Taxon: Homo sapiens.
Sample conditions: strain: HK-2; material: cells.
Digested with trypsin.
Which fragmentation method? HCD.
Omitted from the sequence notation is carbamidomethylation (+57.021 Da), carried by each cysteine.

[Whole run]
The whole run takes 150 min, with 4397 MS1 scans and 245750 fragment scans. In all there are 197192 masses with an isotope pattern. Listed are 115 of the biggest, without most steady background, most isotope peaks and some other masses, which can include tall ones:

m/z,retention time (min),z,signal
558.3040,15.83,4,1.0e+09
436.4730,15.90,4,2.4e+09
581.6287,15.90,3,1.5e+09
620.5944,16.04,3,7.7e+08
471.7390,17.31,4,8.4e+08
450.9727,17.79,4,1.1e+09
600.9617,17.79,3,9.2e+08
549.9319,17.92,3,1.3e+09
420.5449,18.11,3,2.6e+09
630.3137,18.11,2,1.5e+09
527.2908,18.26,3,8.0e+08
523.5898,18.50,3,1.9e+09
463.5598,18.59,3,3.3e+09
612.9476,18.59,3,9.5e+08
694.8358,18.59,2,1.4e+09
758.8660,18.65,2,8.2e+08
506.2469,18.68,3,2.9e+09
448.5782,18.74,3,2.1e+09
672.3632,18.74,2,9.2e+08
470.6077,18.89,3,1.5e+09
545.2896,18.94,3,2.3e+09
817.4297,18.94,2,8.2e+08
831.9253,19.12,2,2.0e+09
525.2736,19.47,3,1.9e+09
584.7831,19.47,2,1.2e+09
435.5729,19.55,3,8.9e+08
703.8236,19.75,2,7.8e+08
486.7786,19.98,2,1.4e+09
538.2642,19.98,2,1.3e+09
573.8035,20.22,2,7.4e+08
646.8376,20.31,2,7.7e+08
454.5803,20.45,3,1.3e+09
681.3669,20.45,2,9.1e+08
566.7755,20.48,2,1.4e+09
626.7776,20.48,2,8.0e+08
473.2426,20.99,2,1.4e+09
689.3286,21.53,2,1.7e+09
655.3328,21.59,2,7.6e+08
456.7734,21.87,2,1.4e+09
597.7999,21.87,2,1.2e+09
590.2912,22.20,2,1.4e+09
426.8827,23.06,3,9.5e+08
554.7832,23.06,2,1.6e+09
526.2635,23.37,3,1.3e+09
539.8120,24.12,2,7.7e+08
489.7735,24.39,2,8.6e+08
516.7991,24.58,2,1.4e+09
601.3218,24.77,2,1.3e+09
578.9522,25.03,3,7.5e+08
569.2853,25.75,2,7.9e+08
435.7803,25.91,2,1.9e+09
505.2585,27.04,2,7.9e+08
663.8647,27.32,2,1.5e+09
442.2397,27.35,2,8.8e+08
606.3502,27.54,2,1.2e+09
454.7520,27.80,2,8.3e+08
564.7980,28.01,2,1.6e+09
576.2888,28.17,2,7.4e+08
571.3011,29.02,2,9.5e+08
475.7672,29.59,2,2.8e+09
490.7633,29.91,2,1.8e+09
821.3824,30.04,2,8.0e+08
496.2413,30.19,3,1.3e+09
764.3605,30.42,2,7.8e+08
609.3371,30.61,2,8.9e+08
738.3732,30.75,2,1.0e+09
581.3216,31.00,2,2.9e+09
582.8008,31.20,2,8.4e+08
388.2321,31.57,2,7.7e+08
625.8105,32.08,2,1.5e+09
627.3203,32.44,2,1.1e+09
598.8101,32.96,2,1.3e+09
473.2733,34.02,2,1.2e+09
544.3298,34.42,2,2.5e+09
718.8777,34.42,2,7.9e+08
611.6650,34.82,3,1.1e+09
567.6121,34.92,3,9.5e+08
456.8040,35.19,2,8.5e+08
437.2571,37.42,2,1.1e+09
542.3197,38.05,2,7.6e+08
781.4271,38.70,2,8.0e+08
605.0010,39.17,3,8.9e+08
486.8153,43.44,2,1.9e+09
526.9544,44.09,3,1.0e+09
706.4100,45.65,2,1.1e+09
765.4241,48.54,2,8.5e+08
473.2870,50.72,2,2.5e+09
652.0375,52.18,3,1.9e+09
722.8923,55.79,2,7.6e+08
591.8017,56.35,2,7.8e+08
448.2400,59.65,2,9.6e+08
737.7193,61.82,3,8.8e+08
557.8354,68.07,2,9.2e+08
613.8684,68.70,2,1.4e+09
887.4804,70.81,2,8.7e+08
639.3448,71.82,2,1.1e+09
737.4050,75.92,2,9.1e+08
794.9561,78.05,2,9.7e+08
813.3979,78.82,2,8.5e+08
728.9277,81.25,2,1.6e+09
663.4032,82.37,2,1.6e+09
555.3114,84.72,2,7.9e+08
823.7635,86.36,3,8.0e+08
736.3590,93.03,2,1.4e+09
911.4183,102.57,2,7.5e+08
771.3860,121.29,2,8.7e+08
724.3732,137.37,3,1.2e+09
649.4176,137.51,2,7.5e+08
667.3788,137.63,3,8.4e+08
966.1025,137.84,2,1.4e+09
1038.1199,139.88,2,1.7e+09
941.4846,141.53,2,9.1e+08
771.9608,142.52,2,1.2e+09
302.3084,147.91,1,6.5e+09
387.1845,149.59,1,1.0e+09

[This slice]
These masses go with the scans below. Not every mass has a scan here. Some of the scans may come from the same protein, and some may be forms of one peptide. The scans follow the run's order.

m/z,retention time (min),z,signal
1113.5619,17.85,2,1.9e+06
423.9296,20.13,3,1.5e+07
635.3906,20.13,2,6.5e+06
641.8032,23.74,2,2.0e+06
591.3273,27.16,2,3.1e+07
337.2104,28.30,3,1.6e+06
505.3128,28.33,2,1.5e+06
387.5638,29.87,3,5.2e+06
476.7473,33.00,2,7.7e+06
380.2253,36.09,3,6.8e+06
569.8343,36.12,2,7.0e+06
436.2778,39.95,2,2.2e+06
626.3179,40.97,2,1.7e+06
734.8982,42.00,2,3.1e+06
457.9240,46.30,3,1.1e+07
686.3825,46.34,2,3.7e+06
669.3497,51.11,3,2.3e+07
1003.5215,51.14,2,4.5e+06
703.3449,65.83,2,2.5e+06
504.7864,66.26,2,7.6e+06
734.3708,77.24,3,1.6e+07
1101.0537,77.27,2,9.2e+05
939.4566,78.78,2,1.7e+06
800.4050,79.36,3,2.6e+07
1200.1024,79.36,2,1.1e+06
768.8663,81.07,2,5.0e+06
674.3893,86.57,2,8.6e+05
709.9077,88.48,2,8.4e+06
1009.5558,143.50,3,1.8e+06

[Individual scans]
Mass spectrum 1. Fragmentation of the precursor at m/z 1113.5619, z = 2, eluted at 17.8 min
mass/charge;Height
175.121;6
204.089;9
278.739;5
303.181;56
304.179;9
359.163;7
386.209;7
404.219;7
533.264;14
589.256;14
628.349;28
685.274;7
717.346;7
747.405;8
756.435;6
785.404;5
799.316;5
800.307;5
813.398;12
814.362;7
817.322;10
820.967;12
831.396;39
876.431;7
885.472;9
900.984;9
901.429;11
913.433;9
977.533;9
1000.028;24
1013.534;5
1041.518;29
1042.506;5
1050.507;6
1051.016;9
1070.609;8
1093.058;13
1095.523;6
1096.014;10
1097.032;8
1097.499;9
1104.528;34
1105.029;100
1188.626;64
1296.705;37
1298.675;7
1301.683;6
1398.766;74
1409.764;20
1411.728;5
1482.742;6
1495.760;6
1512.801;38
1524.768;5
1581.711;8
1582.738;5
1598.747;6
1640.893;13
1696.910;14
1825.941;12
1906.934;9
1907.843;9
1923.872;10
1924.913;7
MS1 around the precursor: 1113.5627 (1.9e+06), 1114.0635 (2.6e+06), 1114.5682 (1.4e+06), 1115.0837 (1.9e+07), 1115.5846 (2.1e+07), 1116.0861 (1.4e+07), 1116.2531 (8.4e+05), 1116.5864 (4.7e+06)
Peak labels: 175.121 -> y1, 303.181 -> y2, 628.349 -> y5, 685.274 -> b6-17, 756.435 -> y6, 799.316 -> b7-18, 800.307 -> b7-17, 817.322 -> b7, 1070.609 -> y9, 1105.029 -> precursor-17^2+, 1296.705 -> y11, 1598.747 -> b14
Top hit: QCVENADLPEGEKKPIDQR - 90%
From: 26S proteasome non-ATPase regulatory subunit 1 (PSMD1, Q99460)

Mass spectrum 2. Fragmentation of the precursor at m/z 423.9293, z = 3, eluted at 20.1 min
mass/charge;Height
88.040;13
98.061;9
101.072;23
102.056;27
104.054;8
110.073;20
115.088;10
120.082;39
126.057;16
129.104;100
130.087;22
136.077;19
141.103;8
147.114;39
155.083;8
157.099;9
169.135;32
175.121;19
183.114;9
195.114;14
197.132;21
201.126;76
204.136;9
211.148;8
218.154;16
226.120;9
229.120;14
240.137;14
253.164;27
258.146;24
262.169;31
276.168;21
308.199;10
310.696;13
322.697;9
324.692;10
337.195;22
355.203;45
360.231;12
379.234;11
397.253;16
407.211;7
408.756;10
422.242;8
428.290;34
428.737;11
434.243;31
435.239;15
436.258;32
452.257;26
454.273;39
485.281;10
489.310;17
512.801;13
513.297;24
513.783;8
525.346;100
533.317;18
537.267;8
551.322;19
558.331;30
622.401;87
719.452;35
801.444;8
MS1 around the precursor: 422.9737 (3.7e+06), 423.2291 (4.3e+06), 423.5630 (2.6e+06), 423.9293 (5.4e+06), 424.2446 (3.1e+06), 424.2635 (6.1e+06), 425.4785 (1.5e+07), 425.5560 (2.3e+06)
Peak labels: 102.056 -> a1, 129.104 -> y1-18, 130.087 -> y1-17, 147.114 -> y1, 169.135 -> internal PV-28, 195.114 -> internal PP, 197.132 -> internal PV, 201.126 -> y2-17, 211.148 -> internal PI, 218.154 -> y2, 240.137 -> b2-18, 258.146 -> b2, 276.168 -> b5^2+, 308.199 -> internal PPI, 324.692 -> b6^2+, 337.195 -> b3-18, 355.203 -> b3, 360.231 -> y7^2+, 408.756 -> y8^2+, 428.290 -> y4, 436.258 -> b4-18, 454.273 -> b4, 525.346 -> y5, 533.317 -> b5-18, 551.322 -> b5, 622.401 -> y6, 719.452 -> y7
Top hit: EKPVPPPPPIAK - 99%
From: CD2-associated protein (CD2AP, Q9Y5K6)

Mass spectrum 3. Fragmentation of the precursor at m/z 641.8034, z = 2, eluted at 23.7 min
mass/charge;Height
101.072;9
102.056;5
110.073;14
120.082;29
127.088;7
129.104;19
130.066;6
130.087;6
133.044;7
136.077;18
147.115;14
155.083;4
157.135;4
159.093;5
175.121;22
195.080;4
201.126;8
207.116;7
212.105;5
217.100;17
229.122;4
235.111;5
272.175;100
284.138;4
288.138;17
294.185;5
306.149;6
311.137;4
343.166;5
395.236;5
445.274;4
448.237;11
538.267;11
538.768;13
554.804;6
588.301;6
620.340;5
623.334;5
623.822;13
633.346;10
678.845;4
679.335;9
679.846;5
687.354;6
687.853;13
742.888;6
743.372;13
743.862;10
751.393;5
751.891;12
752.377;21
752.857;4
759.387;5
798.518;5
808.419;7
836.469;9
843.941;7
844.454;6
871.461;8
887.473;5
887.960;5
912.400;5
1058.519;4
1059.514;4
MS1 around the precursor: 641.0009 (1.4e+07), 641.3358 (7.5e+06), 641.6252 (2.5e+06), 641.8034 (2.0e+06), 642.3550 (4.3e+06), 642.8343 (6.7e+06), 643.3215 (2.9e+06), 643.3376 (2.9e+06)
Peak labels: 102.056 -> a1, 120.082 -> imm(F), 129.104 -> y1-18, 130.087 -> y1-17, 147.115 -> y1, 294.185 -> y2, 395.236 -> y3, 620.340 -> y5-17, 752.377 -> y6
Top hit: EGTNEDELTFK - 70%
From: CD2-associated protein (CD2AP, Q9Y5K6), if the peptide is right

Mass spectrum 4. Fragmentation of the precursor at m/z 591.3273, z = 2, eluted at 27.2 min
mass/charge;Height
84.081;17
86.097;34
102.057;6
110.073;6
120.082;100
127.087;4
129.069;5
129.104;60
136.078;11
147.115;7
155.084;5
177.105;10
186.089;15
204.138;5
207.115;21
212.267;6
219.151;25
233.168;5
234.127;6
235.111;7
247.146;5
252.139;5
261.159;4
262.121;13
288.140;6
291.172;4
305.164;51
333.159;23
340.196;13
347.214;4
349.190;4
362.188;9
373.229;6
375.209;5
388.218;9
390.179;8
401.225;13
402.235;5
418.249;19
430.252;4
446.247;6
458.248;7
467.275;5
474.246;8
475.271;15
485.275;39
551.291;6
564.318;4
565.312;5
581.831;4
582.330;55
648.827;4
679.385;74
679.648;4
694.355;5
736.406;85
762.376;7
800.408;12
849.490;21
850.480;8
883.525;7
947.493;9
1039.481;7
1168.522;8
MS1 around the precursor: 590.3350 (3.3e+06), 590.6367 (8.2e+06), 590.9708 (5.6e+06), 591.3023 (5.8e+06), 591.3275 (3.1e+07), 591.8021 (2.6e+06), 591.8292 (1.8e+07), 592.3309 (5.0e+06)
Peak labels: 84.081 -> imm(K-17), 86.097 -> imm(L/I), 120.082 -> imm(F), 127.087 -> internal GP-28, 129.069 -> b2, 129.104 -> y1-18, 147.115 -> y1, 155.084 -> internal GP, 186.089 -> b3, 204.138 -> y2, 252.139 -> internal GPP, 262.121 -> internal GGF, 291.172 -> y3, 305.164 -> a4, 333.159 -> b4, 340.196 -> y7^2+, 349.190 -> internal GPPP, 375.209 -> internal GGFL, 388.218 -> y4, 418.249 -> a5, 446.247 -> b5, 485.275 -> y5, 564.318 -> y6-18, 582.330 -> y6, 679.385 -> y7, 736.406 -> y8, 849.490 -> y9
Top hit: AGGFLGPPPPSGK - 99%
From: Calcium load-activated calcium channel (TMCO1, Q9UM00)

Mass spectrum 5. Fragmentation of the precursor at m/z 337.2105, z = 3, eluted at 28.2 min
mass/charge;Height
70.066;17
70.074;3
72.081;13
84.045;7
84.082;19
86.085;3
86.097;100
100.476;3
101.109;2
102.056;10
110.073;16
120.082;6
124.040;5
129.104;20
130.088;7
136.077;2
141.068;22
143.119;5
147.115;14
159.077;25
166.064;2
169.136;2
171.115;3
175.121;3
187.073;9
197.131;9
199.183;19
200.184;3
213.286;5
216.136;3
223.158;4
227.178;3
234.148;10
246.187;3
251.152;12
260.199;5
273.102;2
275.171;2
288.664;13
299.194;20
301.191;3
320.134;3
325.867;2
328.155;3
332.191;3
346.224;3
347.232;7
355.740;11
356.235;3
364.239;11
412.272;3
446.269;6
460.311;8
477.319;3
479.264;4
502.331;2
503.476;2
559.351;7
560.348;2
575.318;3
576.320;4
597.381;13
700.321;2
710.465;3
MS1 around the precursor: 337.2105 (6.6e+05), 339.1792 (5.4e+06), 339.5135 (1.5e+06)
Peak labels: 84.045 -> imm(E-18), 84.082 -> imm(K-17), 86.097 -> imm(L/I), 101.109 -> imm(K), 102.056 -> imm(E), 110.073 -> imm(H), 129.104 -> y1-18, 130.088 -> y1-17, 147.115 -> y1, 159.077 -> a2, 187.073 -> b2, 199.183 -> internal II-28, 216.136 -> y2-18, 223.158 -> internal IH-28, 227.178 -> internal II, 234.148 -> y2, 251.152 -> internal IH, 299.194 -> y5^2+, 332.191 -> b6^2+, 347.232 -> y3, 355.740 -> y6^2+, 364.239 -> internal IIH, 412.272 -> y7^2+, 460.311 -> y4, 597.381 -> y5, 710.465 -> y6
Top hit: GEIIHLISK - 99%
From: CD2-associated protein (CD2AP, Q9Y5K6)

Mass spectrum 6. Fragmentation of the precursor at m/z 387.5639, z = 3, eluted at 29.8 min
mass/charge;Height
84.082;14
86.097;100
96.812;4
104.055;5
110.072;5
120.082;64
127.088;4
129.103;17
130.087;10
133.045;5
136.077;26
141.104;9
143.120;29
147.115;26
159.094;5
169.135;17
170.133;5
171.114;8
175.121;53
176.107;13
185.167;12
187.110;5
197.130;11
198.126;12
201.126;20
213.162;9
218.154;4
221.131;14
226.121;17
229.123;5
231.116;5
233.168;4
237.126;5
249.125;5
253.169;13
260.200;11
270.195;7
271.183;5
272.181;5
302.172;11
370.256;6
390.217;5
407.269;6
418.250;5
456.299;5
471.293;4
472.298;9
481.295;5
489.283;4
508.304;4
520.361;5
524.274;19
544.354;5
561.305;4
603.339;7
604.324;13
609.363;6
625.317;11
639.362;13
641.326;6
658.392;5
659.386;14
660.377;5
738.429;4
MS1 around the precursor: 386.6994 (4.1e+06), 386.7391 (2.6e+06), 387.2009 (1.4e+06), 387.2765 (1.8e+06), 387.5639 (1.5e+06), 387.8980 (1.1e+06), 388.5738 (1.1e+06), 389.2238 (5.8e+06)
Peak labels: 84.082 -> imm(K-17), 86.097 -> imm(L/I), 120.082 -> imm(F), 127.088 -> b2-17^2+, 129.103 -> y1-18, 130.087 -> y1-17, 133.045 -> imm(C(cam)), 147.115 -> y1, 175.121 -> b3-18^2+, 253.169 -> b2-17, 260.200 -> y2, 270.195 -> b2, 407.269 -> y3, 481.295 -> b5, 520.361 -> y4, 641.326 -> b6
Top hit: LRPGGCLFLK - 99%
From: Anamorsin (CIAPIN1, Q6FI81)

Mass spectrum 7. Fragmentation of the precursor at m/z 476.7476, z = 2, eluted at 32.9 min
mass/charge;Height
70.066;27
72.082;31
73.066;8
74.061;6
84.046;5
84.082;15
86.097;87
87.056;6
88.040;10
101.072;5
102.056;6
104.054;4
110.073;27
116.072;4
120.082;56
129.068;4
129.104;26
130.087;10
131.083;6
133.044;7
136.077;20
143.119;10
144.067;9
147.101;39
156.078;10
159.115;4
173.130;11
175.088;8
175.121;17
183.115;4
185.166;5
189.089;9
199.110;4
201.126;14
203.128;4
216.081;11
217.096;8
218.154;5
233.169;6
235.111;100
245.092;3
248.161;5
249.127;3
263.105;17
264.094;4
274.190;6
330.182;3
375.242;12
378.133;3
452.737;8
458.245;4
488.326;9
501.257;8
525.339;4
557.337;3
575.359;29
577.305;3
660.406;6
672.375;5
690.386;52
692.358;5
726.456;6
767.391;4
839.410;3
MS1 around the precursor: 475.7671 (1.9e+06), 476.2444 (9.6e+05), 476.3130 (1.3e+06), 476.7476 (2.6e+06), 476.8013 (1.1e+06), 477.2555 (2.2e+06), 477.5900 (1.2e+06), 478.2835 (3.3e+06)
Peak labels: 72.082 -> imm(V), 74.061 -> imm(T), 86.097 -> imm(L/I), 88.040 -> a1, 120.082 -> imm(F), 173.130 -> internal SL-28, 175.121 -> y1, 183.115 -> internal SL-18, 201.126 -> internal SL, 235.111 -> a2, 245.092 -> b2-18, 263.105 -> b2, 274.190 -> y2, 375.242 -> y3, 378.133 -> b3, 488.326 -> y4, 575.359 -> y5, 672.375 -> y6-18, 690.386 -> y6
Top hit: DFDSLTVR - 99%
From: CD2-associated protein (CD2AP, Q9Y5K6)

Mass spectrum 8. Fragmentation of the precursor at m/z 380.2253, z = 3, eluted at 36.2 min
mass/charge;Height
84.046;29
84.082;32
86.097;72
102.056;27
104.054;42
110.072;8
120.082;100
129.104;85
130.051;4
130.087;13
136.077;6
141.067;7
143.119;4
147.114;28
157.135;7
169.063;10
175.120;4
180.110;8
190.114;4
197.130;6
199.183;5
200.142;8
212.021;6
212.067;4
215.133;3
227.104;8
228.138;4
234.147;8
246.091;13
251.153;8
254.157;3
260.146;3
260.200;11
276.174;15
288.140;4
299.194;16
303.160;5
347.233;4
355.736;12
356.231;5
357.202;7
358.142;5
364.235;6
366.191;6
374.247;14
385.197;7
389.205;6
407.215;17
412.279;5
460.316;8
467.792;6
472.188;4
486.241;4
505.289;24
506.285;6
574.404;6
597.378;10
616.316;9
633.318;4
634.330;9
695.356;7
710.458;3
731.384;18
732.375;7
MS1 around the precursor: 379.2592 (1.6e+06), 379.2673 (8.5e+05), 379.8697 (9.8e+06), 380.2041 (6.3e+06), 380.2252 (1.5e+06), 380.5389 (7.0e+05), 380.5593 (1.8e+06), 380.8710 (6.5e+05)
Relative to scan 5, the neutral mass is about 129.04 Da heavier. Recurring here: scan 5's y2, y3, y4, y5, y5^2+, y6, y6^2+ and y7^2+.
Peak labels: 84.046 -> imm(E-18), 84.082 -> imm(K-17), 86.097 -> imm(L/I), 102.056 -> a1, 110.072 -> imm(H), 129.104 -> y1-18, 130.087 -> y1-17, 147.114 -> y1, 169.063 -> b2-18, 234.147 -> y2, 299.194 -> y5^2+, 347.233 -> y3, 355.736 -> y6^2+, 412.279 -> y7^2+, 460.316 -> y4, 467.792 -> y8-18^2+, 597.378 -> y5, 710.458 -> y6
Top hit: EGEIIHLISK - 99%
From: CD2-associated protein (CD2AP, Q9Y5K6)
Probable second peptide in the scan: FKMPEMNIK/3 at m/z 379.87, with 260.200 -> y2, 276.174 -> b2, 374.247 -> y3, 407.215 -> b3, 505.289 -> y4, 634.330 -> y5, 731.384 -> y6

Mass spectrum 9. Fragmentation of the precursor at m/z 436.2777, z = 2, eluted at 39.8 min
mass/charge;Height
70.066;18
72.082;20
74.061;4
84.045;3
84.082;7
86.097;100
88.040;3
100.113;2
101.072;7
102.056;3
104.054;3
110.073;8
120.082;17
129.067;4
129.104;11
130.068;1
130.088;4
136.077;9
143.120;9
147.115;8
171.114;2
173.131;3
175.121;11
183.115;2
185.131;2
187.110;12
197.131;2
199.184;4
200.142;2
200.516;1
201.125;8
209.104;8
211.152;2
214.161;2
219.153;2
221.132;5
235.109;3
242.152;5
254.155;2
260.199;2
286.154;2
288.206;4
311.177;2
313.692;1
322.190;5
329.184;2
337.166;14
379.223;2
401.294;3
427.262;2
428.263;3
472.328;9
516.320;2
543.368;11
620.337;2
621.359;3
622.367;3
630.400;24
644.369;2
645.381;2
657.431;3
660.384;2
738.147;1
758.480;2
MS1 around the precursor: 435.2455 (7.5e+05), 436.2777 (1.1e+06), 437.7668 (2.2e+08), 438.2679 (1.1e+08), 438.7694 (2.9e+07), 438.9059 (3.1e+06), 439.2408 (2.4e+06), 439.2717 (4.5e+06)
Peak labels: 86.097 -> imm(L/I), 101.072 -> a2, 129.067 -> b2, 143.120 -> internal GL-28, 171.114 -> internal GL, 173.131 -> internal LS-28, 175.121 -> y1, 183.115 -> internal LS-18, 185.131 -> internal AL, 201.125 -> internal LS, 242.152 -> b3, 288.206 -> y2, 311.177 -> b4-18, 329.184 -> b4, 401.294 -> y3, 472.328 -> y4, 543.368 -> y5, 630.400 -> y6
Top hit: AGLSAALLR - 99%
From: Succinate-semialdehyde dehydrogenase, mitochondrial (ALDH5A1, P51649)

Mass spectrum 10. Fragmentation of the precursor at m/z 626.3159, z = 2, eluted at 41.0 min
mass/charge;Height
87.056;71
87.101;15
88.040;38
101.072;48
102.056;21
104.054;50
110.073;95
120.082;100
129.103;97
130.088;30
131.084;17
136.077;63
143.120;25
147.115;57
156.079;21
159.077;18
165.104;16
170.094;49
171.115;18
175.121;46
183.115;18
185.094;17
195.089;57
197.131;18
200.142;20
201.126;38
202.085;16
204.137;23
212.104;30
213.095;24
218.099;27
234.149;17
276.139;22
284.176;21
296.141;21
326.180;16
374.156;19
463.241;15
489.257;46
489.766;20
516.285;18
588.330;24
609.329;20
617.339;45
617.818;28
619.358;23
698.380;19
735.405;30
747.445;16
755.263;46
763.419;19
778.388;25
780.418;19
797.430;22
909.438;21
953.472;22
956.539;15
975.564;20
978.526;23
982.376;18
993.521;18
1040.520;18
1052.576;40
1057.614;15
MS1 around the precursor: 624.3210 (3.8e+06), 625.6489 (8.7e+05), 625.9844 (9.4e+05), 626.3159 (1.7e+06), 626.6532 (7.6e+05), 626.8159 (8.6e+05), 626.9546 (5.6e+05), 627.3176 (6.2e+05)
Peak labels: 87.056 -> a1, 88.040 -> imm(D), 101.072 -> imm(Q), 104.054 -> imm(M), 120.082 -> imm(F), 129.103 -> y1-18, 130.088 -> y1-17, 147.115 -> y1, 212.104 -> b2, 588.330 -> y5, 735.405 -> y6, 953.472 -> y8, 1040.520 -> y9
Top hit: NPSSMFDVQVK - 70%
From: Glycogen phosphorylase, liver form (PYGL, P06737), if the peptide is right

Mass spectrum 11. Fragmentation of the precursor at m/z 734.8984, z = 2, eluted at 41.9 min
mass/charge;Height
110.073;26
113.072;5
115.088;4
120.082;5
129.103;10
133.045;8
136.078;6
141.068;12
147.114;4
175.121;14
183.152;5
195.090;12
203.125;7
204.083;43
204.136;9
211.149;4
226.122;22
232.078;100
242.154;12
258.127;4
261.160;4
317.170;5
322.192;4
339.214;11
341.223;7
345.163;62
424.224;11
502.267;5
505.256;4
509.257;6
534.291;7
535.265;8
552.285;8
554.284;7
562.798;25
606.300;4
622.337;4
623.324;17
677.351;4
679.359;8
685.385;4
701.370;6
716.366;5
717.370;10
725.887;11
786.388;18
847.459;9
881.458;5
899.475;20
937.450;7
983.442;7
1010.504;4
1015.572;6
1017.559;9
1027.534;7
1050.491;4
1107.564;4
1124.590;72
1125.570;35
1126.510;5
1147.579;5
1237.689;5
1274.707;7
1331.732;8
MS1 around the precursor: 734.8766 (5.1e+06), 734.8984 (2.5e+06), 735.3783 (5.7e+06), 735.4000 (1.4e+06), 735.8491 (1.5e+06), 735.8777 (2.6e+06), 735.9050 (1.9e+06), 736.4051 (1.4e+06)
Peak labels: 110.073 -> imm(H), 175.121 -> y1, 195.090 -> b2, 424.224 -> y9^2+, 509.257 -> b6, 535.265 -> y5, 606.300 -> y6, 622.337 -> b7, 677.351 -> y7, 679.359 -> b8, 725.887 -> precursor-18^2+, 847.459 -> y9, 1017.559 -> y11, 1274.707 -> y14, 1331.732 -> y15
Top hit: HGGSLGLGLAAMGTAR - 99%
From: 26S proteasome non-ATPase regulatory subunit 1 (PSMD1, Q99460)

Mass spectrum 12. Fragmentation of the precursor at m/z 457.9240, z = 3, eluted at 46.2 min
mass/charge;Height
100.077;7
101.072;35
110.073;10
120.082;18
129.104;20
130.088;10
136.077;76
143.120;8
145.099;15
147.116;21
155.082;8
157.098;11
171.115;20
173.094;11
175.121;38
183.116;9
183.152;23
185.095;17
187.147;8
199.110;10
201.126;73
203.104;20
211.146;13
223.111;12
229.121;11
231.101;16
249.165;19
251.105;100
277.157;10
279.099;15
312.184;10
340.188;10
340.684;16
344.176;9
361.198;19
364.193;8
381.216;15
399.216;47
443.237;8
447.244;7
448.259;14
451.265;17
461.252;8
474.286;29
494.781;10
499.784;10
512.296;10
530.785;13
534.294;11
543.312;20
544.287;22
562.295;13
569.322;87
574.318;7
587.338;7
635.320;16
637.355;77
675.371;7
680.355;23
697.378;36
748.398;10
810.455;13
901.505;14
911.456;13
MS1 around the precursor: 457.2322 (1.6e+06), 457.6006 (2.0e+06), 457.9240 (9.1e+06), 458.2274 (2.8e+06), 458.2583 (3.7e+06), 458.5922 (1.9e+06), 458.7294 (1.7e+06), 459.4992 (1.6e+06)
Peak labels: 101.072 -> imm(Q), 110.073 -> imm(H), 136.077 -> imm(Y), 171.115 -> a2, 175.121 -> y1, 199.110 -> b2, 312.184 -> y2, 340.188 -> y6-18^2+, 340.684 -> y6-17^2+, 381.216 -> b4-18, 399.216 -> b4, 512.296 -> y4, 530.785 -> y9^2+, 534.294 -> a5, 544.287 -> b5-18, 562.295 -> b5, 569.322 -> y5, 587.338 -> y10^2+, 675.371 -> b6, 680.355 -> y6-17, 697.378 -> y6, 810.455 -> y7
Top hit: TPLSYIQGLSHR - 99%
From: Calcium load-activated calcium channel (TMCO1, Q9UM00)

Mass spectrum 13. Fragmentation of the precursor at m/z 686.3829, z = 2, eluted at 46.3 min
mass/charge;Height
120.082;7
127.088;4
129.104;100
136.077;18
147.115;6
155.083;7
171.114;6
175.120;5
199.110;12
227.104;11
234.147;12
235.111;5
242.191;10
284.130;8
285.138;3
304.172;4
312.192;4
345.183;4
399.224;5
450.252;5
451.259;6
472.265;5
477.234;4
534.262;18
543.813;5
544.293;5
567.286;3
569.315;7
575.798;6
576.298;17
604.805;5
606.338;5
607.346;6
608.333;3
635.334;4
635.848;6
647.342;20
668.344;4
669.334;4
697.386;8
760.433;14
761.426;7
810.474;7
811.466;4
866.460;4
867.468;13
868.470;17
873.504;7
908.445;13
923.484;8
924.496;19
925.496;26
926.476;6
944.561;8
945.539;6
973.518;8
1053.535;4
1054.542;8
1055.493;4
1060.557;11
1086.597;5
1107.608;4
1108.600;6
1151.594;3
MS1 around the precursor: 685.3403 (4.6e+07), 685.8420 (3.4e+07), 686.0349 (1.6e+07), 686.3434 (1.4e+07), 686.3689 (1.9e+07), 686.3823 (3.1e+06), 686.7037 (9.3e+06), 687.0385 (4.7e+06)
The same neutral mass as scan 12, at another charge and at about the same time. Shared peaks include scan 12's b2, b4, y1, y5, y6 and y7.
Peak labels: 136.077 -> imm(Y), 171.114 -> a2, 175.120 -> y1, 199.110 -> b2, 312.192 -> b3, 399.224 -> b4, 569.315 -> y5, 635.848 -> y11^2+, 697.386 -> y6, 810.474 -> y7, 945.539 -> a9, 973.518 -> b9, 1060.557 -> b10
Top hit: TPLSYIQGLSHR - 99%
From: Calcium load-activated calcium channel (TMCO1, Q9UM00)

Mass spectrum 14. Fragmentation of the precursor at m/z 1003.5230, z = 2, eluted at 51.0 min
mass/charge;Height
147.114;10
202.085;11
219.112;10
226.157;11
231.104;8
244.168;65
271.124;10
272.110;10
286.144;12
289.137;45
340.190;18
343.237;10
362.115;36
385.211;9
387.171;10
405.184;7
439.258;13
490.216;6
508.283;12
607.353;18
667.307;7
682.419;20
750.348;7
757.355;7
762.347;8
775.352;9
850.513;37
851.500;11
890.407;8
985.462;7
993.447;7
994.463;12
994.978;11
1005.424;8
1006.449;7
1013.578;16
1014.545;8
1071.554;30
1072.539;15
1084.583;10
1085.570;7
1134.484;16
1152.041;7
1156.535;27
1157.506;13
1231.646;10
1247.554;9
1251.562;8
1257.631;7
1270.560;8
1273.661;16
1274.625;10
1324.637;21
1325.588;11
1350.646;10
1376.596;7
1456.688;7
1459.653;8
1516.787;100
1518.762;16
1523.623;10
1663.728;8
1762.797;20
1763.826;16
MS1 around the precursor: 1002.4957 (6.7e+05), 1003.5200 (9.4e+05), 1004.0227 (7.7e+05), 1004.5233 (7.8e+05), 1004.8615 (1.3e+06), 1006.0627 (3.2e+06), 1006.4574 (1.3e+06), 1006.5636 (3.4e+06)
Peak labels: 147.114 -> y1, 202.085 -> b2, 226.157 -> y2-18, 244.168 -> y2, 286.144 -> internal PST, 340.190 -> internal PLE, 343.237 -> y3, 362.115 -> b3, 439.258 -> internal PLEV, 490.216 -> b4, 508.283 -> internal PAPLE, 607.353 -> internal PAPLEV, 682.419 -> y6, 775.352 -> b7, 850.513 -> y8, 993.447 -> b9, 1013.578 -> y9, 1156.535 -> b10
Top hit: SNCKPSTFAYPAPLEVPK - 99%
From: 26S proteasome non-ATPase regulatory subunit 1 (PSMD1, Q99460)

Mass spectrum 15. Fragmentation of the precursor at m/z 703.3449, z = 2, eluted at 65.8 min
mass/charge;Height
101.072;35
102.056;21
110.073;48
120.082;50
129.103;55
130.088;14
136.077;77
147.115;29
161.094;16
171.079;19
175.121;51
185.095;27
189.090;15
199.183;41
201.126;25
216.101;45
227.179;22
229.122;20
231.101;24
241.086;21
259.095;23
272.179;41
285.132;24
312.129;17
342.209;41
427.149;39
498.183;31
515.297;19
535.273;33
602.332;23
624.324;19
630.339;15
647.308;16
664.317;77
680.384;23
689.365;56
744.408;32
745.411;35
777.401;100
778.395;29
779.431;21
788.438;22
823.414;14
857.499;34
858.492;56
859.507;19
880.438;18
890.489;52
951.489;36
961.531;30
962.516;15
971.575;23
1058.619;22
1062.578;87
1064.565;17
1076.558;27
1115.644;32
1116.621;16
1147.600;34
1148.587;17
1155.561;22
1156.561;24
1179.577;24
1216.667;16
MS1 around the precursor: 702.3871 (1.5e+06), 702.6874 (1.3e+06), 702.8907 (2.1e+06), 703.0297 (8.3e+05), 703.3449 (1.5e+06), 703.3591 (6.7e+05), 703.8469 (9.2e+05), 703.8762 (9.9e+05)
Peak labels: 102.056 -> a1, 175.121 -> y1, 231.101 -> a2, 241.086 -> b2-18, 259.095 -> b2, 312.129 -> b3-18, 427.149 -> b4-18, 498.183 -> b5-18, 535.273 -> y4, 664.317 -> y5, 777.401 -> y6, 890.489 -> y7, 961.531 -> y8, 1076.558 -> y9, 1147.600 -> y10
Top hit: EEADALIESLCR - 99%
From: 26S proteasome non-ATPase regulatory subunit 1 (PSMD1, Q99460)

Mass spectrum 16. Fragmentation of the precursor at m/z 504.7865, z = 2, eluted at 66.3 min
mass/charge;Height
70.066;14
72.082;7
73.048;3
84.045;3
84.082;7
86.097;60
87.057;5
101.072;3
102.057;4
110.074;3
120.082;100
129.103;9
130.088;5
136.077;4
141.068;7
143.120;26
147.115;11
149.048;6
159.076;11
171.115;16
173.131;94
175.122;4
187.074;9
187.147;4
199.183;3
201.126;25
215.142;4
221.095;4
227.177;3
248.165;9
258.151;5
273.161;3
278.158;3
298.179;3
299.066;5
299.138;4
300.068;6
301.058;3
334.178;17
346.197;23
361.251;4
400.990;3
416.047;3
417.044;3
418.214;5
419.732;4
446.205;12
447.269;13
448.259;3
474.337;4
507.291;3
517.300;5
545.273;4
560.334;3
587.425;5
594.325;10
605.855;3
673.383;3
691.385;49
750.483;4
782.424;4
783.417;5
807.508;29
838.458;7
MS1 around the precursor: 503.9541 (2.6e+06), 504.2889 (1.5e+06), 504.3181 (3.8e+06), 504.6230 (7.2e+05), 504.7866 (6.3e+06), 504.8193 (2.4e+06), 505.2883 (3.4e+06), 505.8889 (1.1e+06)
Peak labels: 70.066 -> imm(P), 72.082 -> imm(V), 84.082 -> imm(K-17), 86.097 -> imm(L/I), 87.057 -> imm(N), 120.082 -> imm(F), 129.103 -> y1-18, 130.088 -> y1-17, 143.120 -> a2, 147.115 -> y1, 171.115 -> b2, 299.138 -> internal PSN, 346.197 -> y6^2+, 419.732 -> y7^2+, 446.205 -> internal FPSN, 691.385 -> y6, 838.458 -> y7
Top hit: GLFPSNFVK - 99%
From: CD2-associated protein (CD2AP, Q9Y5K6)

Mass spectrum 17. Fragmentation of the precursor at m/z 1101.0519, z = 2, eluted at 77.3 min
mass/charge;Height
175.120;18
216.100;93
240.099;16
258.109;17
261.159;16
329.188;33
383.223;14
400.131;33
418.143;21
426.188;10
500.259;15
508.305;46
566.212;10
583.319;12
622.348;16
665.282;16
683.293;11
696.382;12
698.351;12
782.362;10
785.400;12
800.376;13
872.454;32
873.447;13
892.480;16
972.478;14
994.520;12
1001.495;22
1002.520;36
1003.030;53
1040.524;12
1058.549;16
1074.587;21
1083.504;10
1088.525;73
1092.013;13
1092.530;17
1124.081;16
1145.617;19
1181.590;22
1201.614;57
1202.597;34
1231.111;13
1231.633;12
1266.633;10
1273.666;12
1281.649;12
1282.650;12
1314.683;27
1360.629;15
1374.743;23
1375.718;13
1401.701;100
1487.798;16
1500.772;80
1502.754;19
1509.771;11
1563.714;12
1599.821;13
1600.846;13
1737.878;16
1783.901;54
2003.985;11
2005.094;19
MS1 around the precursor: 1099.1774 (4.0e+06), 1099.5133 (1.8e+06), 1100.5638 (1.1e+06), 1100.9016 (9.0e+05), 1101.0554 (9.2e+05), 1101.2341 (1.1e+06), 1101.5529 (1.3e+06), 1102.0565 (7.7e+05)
Peak labels: 175.120 -> y1, 240.099 -> b2-18, 258.109 -> b2, 400.131 -> b3-18, 418.143 -> b3, 508.305 -> y4, 622.348 -> y5, 683.293 -> b6-18, 782.362 -> b7-18, 785.400 -> y6, 800.376 -> b7, 872.454 -> y7, 892.480 -> y16^2+, 972.478 -> y17^2+, 1001.495 -> y8, 1088.525 -> y9, 1092.013 -> precursor-18^2+, 1092.530 -> precursor-17^2+, 1201.614 -> y10, 1314.683 -> y11, 1401.701 -> y12, 1500.772 -> y13, 1599.821 -> y14, 1783.901 -> y16
Top hit: EQCPSVVSLLSESYNPHVR - 99%
From: 26S proteasome non-ATPase regulatory subunit 1 (PSMD1, Q99460)

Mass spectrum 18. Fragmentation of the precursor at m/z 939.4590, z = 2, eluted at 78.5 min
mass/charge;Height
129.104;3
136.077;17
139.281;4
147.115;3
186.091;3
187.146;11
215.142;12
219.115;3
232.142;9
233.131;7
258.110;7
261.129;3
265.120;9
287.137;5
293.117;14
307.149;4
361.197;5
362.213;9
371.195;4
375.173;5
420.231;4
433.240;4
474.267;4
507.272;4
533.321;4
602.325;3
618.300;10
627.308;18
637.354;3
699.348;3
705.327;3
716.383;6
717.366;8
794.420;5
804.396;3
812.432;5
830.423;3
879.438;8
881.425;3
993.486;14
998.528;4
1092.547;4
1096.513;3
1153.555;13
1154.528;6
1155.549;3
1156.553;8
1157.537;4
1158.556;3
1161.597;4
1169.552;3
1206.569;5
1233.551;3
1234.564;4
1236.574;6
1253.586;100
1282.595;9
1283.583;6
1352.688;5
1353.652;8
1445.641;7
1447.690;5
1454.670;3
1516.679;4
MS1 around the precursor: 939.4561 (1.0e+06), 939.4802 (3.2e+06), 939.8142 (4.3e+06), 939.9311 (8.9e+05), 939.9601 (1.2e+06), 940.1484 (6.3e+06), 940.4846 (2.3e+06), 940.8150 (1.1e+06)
Peak labels: 136.077 -> imm(Y), 147.115 -> y1, 187.146 -> a2, 215.142 -> b2, 362.213 -> b3, 433.240 -> b4, 637.354 -> y5, 881.425 -> y7, 1096.513 -> y9, 1153.555 -> y10, 1282.595 -> y11, 1445.641 -> y12, 1516.679 -> y13
Top hit: TLFAYEGTNEDELTFK - 99%
From: CD2-associated protein (CD2AP, Q9Y5K6)

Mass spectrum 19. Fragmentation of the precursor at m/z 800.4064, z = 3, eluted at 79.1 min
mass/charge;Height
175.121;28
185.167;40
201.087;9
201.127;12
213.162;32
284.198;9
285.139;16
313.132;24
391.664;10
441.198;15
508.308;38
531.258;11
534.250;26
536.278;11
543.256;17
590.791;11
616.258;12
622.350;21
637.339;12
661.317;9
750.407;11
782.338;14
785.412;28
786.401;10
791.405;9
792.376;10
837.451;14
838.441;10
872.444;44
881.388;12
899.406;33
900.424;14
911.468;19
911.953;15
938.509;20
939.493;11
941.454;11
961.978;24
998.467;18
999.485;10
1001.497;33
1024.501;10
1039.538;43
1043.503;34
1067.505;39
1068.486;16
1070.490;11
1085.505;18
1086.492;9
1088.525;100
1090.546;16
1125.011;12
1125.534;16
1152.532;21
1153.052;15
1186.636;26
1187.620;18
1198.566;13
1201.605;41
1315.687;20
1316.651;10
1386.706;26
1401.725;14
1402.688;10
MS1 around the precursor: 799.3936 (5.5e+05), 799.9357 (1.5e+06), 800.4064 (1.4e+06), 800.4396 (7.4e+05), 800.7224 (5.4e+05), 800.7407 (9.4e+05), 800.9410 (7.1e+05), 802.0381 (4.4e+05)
Relative to scan 17, this peptide measures about 198.11 Da heavier. The peaks in common include that scan's y4, y5, y6, y7, y8, y9, y10 and y12. Shifted by that mass: scan 17's b3 to 616.258 (b5 here), b7 to 998.467 (b9 here).
Peak labels: 175.121 -> y1, 508.308 -> y4, 616.258 -> b5, 622.350 -> y5, 785.412 -> y6, 872.444 -> y7, 881.388 -> b8-18, 899.406 -> b8, 998.467 -> b9, 1001.497 -> y8, 1067.505 -> b10-18, 1068.486 -> b10-17, 1085.505 -> b10, 1088.525 -> y9, 1198.566 -> b11, 1201.605 -> y10, 1401.725 -> y12
Top hit: TPEQCPSVVSLLSESYNPHVR - 99%
From: 26S proteasome non-ATPase regulatory subunit 1 (PSMD1, Q99460)
Probable second peptide in the scan: LVAEFTTSLTNFQK/2 at m/z 799.94, with 213.162 -> b2, 284.198 -> b3, 637.339 -> y5, 837.451 -> y7, 938.509 -> y8, 1386.706 -> y12

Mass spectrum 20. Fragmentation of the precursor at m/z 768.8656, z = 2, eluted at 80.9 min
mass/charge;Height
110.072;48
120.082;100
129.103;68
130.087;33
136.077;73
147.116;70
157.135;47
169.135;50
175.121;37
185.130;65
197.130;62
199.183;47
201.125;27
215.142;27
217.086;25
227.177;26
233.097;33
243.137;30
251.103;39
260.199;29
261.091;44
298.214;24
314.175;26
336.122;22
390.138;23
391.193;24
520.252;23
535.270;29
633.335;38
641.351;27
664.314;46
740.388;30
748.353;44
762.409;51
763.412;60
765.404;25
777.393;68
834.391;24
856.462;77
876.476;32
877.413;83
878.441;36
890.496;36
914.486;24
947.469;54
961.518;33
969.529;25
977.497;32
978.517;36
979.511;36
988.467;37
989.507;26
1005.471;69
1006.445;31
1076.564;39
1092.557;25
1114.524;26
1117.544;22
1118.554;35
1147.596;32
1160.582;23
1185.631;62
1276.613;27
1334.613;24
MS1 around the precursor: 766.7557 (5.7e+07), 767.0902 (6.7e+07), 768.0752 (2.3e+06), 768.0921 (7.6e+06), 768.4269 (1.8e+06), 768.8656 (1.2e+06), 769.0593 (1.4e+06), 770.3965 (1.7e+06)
Relative to scan 15, the neutral mass is about 131.04 Da heavier. The peaks in common include that scan's y1, y4, y5, y6, y7, y8, y9 and y10. Shifted by that mass: scan 15's b2 to 390.138 (b3 here).
Peak labels: 175.121 -> y1, 233.097 -> a2, 261.091 -> b2, 390.138 -> b3, 535.270 -> y4, 664.314 -> y5, 777.393 -> y6, 890.496 -> y7, 961.518 -> y8, 1076.564 -> y9, 1147.596 -> y10, 1276.613 -> y11
Top hit: MEEADALIESLCR - 90%
From: 26S proteasome non-ATPase regulatory subunit 1 (PSMD1, Q99460)

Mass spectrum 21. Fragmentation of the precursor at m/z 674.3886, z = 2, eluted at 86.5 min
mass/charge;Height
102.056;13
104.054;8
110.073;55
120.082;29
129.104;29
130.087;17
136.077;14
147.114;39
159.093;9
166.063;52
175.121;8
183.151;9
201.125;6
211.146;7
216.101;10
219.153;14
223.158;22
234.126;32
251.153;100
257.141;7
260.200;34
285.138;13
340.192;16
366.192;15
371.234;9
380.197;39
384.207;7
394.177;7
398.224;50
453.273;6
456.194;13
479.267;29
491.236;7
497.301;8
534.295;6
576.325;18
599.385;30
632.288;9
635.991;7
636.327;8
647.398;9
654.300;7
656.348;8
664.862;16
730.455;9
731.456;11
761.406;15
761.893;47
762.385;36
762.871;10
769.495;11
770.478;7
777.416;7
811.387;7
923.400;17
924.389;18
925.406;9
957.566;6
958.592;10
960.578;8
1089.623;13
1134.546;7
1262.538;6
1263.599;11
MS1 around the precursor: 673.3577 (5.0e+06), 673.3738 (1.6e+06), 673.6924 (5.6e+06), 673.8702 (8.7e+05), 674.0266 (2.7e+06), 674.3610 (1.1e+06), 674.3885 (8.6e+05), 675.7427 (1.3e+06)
Peak labels: 102.056 -> imm(E), 120.082 -> imm(F), 129.104 -> y1-18, 130.087 -> y1-17, 147.114 -> y1, 216.101 -> b2, 260.200 -> y2, 371.234 -> y3-18, 599.385 -> y5, 960.578 -> y8
Top hit: NTTAFLTPLEIK - 65%
From: CD2-associated protein (CD2AP, Q9Y5K6), if the peptide is right

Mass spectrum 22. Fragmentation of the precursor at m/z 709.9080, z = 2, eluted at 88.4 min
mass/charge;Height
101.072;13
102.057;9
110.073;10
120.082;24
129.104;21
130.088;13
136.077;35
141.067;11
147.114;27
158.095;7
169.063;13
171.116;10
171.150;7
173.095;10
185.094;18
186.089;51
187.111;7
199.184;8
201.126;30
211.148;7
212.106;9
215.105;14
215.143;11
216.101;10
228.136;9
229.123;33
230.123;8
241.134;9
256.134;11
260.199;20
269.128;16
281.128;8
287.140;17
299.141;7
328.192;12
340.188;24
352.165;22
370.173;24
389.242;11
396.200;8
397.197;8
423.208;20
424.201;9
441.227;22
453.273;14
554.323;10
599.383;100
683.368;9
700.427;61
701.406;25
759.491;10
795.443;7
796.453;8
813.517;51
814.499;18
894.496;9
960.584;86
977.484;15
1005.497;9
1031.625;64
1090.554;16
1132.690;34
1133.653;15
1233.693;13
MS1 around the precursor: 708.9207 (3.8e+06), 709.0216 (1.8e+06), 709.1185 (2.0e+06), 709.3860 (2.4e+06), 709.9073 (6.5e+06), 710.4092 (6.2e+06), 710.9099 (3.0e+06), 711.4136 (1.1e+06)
Peak labels: 102.057 -> imm(E), 120.082 -> imm(F), 129.104 -> y1-18, 130.088 -> y1-17, 147.114 -> y1, 158.095 -> a2, 169.063 -> b2-17, 173.095 -> internal TA, 186.089 -> b2, 215.143 -> internal LT, 216.101 -> internal NT, 260.199 -> y2, 269.128 -> b3-18, 287.140 -> b3, 340.188 -> internal PLE, 370.173 -> b4-18, 389.242 -> y3, 453.273 -> internal PLEI, 599.383 -> y5, 700.427 -> y6, 813.517 -> y7, 960.584 -> y8, 1031.625 -> y9
Top hit: ANTTAFLTPLEIK - 99%
From: CD2-associated protein (CD2AP, Q9Y5K6)

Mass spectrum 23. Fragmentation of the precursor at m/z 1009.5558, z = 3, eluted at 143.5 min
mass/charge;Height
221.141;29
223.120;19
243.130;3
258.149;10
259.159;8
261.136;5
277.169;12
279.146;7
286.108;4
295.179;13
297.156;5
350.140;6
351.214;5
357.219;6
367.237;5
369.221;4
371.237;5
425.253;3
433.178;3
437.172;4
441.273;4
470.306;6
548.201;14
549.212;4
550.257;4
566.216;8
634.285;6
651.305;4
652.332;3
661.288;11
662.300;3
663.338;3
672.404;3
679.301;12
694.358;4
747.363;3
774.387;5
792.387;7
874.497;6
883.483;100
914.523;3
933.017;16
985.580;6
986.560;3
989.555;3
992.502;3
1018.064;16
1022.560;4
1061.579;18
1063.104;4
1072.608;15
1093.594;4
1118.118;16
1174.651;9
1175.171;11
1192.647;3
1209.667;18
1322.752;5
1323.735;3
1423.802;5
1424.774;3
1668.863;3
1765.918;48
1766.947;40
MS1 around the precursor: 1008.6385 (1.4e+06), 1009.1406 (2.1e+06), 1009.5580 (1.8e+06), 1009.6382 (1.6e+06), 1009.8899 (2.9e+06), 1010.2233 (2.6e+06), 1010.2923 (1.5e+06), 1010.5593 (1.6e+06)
Peak labels: 286.108 -> b3-18, 350.140 -> internal SFD, 367.237 -> internal GLVP, 433.178 -> b4-18, 437.172 -> internal SSFD, 548.201 -> b5-18, 566.216 -> b5, 651.305 -> a6, 661.288 -> b6-18, 672.404 -> y6, 679.301 -> b6, 774.387 -> b7-18, 792.387 -> b7, 883.483 -> y17^2+, 914.523 -> y8, 933.017 -> y18^2+, 985.580 -> y9, 989.555 -> y19^2+, 992.502 -> b9, 1018.064 -> y20^2+, 1061.579 -> y21^2+, 1072.608 -> y10, 1118.118 -> y22^2+, 1174.651 -> y23^2+, 1192.647 -> y11-17, 1209.667 -> y11, 1322.752 -> y12, 1423.802 -> y13, 1668.863 -> y16, 1765.918 -> y17
Top hit: ESSFDIILSGLVPGSTTLHSAEILAEIAR - 99%
From: Anamorsin (CIAPIN1, Q6FI81)

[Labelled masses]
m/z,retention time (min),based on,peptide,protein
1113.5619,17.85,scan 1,QCVENADLPEGEKKPIDQR,PSMD1
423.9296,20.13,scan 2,EKPVPPPPPIAK,CD2AP
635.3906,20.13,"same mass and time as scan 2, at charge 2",EKPVPPPPPIAK,CD2AP
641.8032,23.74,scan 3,EGTNEDELTFK (uncertain),"CD2AP, if the peptide is right"
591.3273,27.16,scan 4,AGGFLGPPPPSGK,TMCO1
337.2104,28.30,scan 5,GEIIHLISK,CD2AP
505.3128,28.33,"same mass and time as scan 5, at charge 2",GEIIHLISK,CD2AP
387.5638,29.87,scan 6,LRPGGCLFLK,CIAPIN1
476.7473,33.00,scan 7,DFDSLTVR,CD2AP
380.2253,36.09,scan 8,EGEIIHLISK,CD2AP
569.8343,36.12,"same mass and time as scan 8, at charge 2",EGEIIHLISK,CD2AP
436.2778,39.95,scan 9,AGLSAALLR,ALDH5A1
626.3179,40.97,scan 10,NPSSMFDVQVK (uncertain),"PYGL, if the peptide is right"
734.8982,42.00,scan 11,HGGSLGLGLAAMGTAR,PSMD1
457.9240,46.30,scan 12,TPLSYIQGLSHR,TMCO1
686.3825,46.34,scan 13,TPLSYIQGLSHR,TMCO1
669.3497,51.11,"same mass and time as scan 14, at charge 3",SNCKPSTFAYPAPLEVPK,PSMD1
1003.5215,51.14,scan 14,SNCKPSTFAYPAPLEVPK,PSMD1
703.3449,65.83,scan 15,EEADALIESLCR,PSMD1
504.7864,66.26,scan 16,GLFPSNFVK,CD2AP
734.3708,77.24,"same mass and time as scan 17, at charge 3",EQCPSVVSLLSESYNPHVR,PSMD1
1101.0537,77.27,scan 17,EQCPSVVSLLSESYNPHVR,PSMD1
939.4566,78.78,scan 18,TLFAYEGTNEDELTFK,CD2AP
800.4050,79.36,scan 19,TPEQCPSVVSLLSESYNPHVR,PSMD1
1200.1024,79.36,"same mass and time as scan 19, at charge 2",TPEQCPSVVSLLSESYNPHVR,PSMD1
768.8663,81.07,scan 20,MEEADALIESLCR,PSMD1
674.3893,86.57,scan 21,NTTAFLTPLEIK (uncertain),"CD2AP, if the peptide is right"
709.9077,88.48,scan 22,ANTTAFLTPLEIK,CD2AP
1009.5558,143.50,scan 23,ESSFDIILSGLVPGSTTLHSAEILAEIAR,CIAPIN1

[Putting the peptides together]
- Scans 1, 11, 14, 15, 17, 19 and 20: 7 peptides of 26S proteasome non-ATPase regulatory subunit 1 (PSMD1, Q99460). These scans cover residues 111-129, 475-490, 560-572, 629-649 and 804-821 of its 953 residues.
- Scans 2, 5, 7, 8, 16, 18 and 22: 7 peptides of CD2-associated protein (CD2AP, Q9Y5K6). These scans cover residues 155-163, 276-301, 414-425, 460-467 and 558-570 of its 639 residues. Scans 3 and 21 may belong here too.
- Scans 4, 12 and 13: 2 peptides of Calcium load-activated calcium channel (TMCO1, Q9UM00). These scans cover residues 171-182 and 225-237 of its 239 residues.
- Scans 6 and 23: 2 peptides of Anamorsin (CIAPIN1, Q6FI81). These scans cover residues 57-85 and 87-96 of its 312 residues.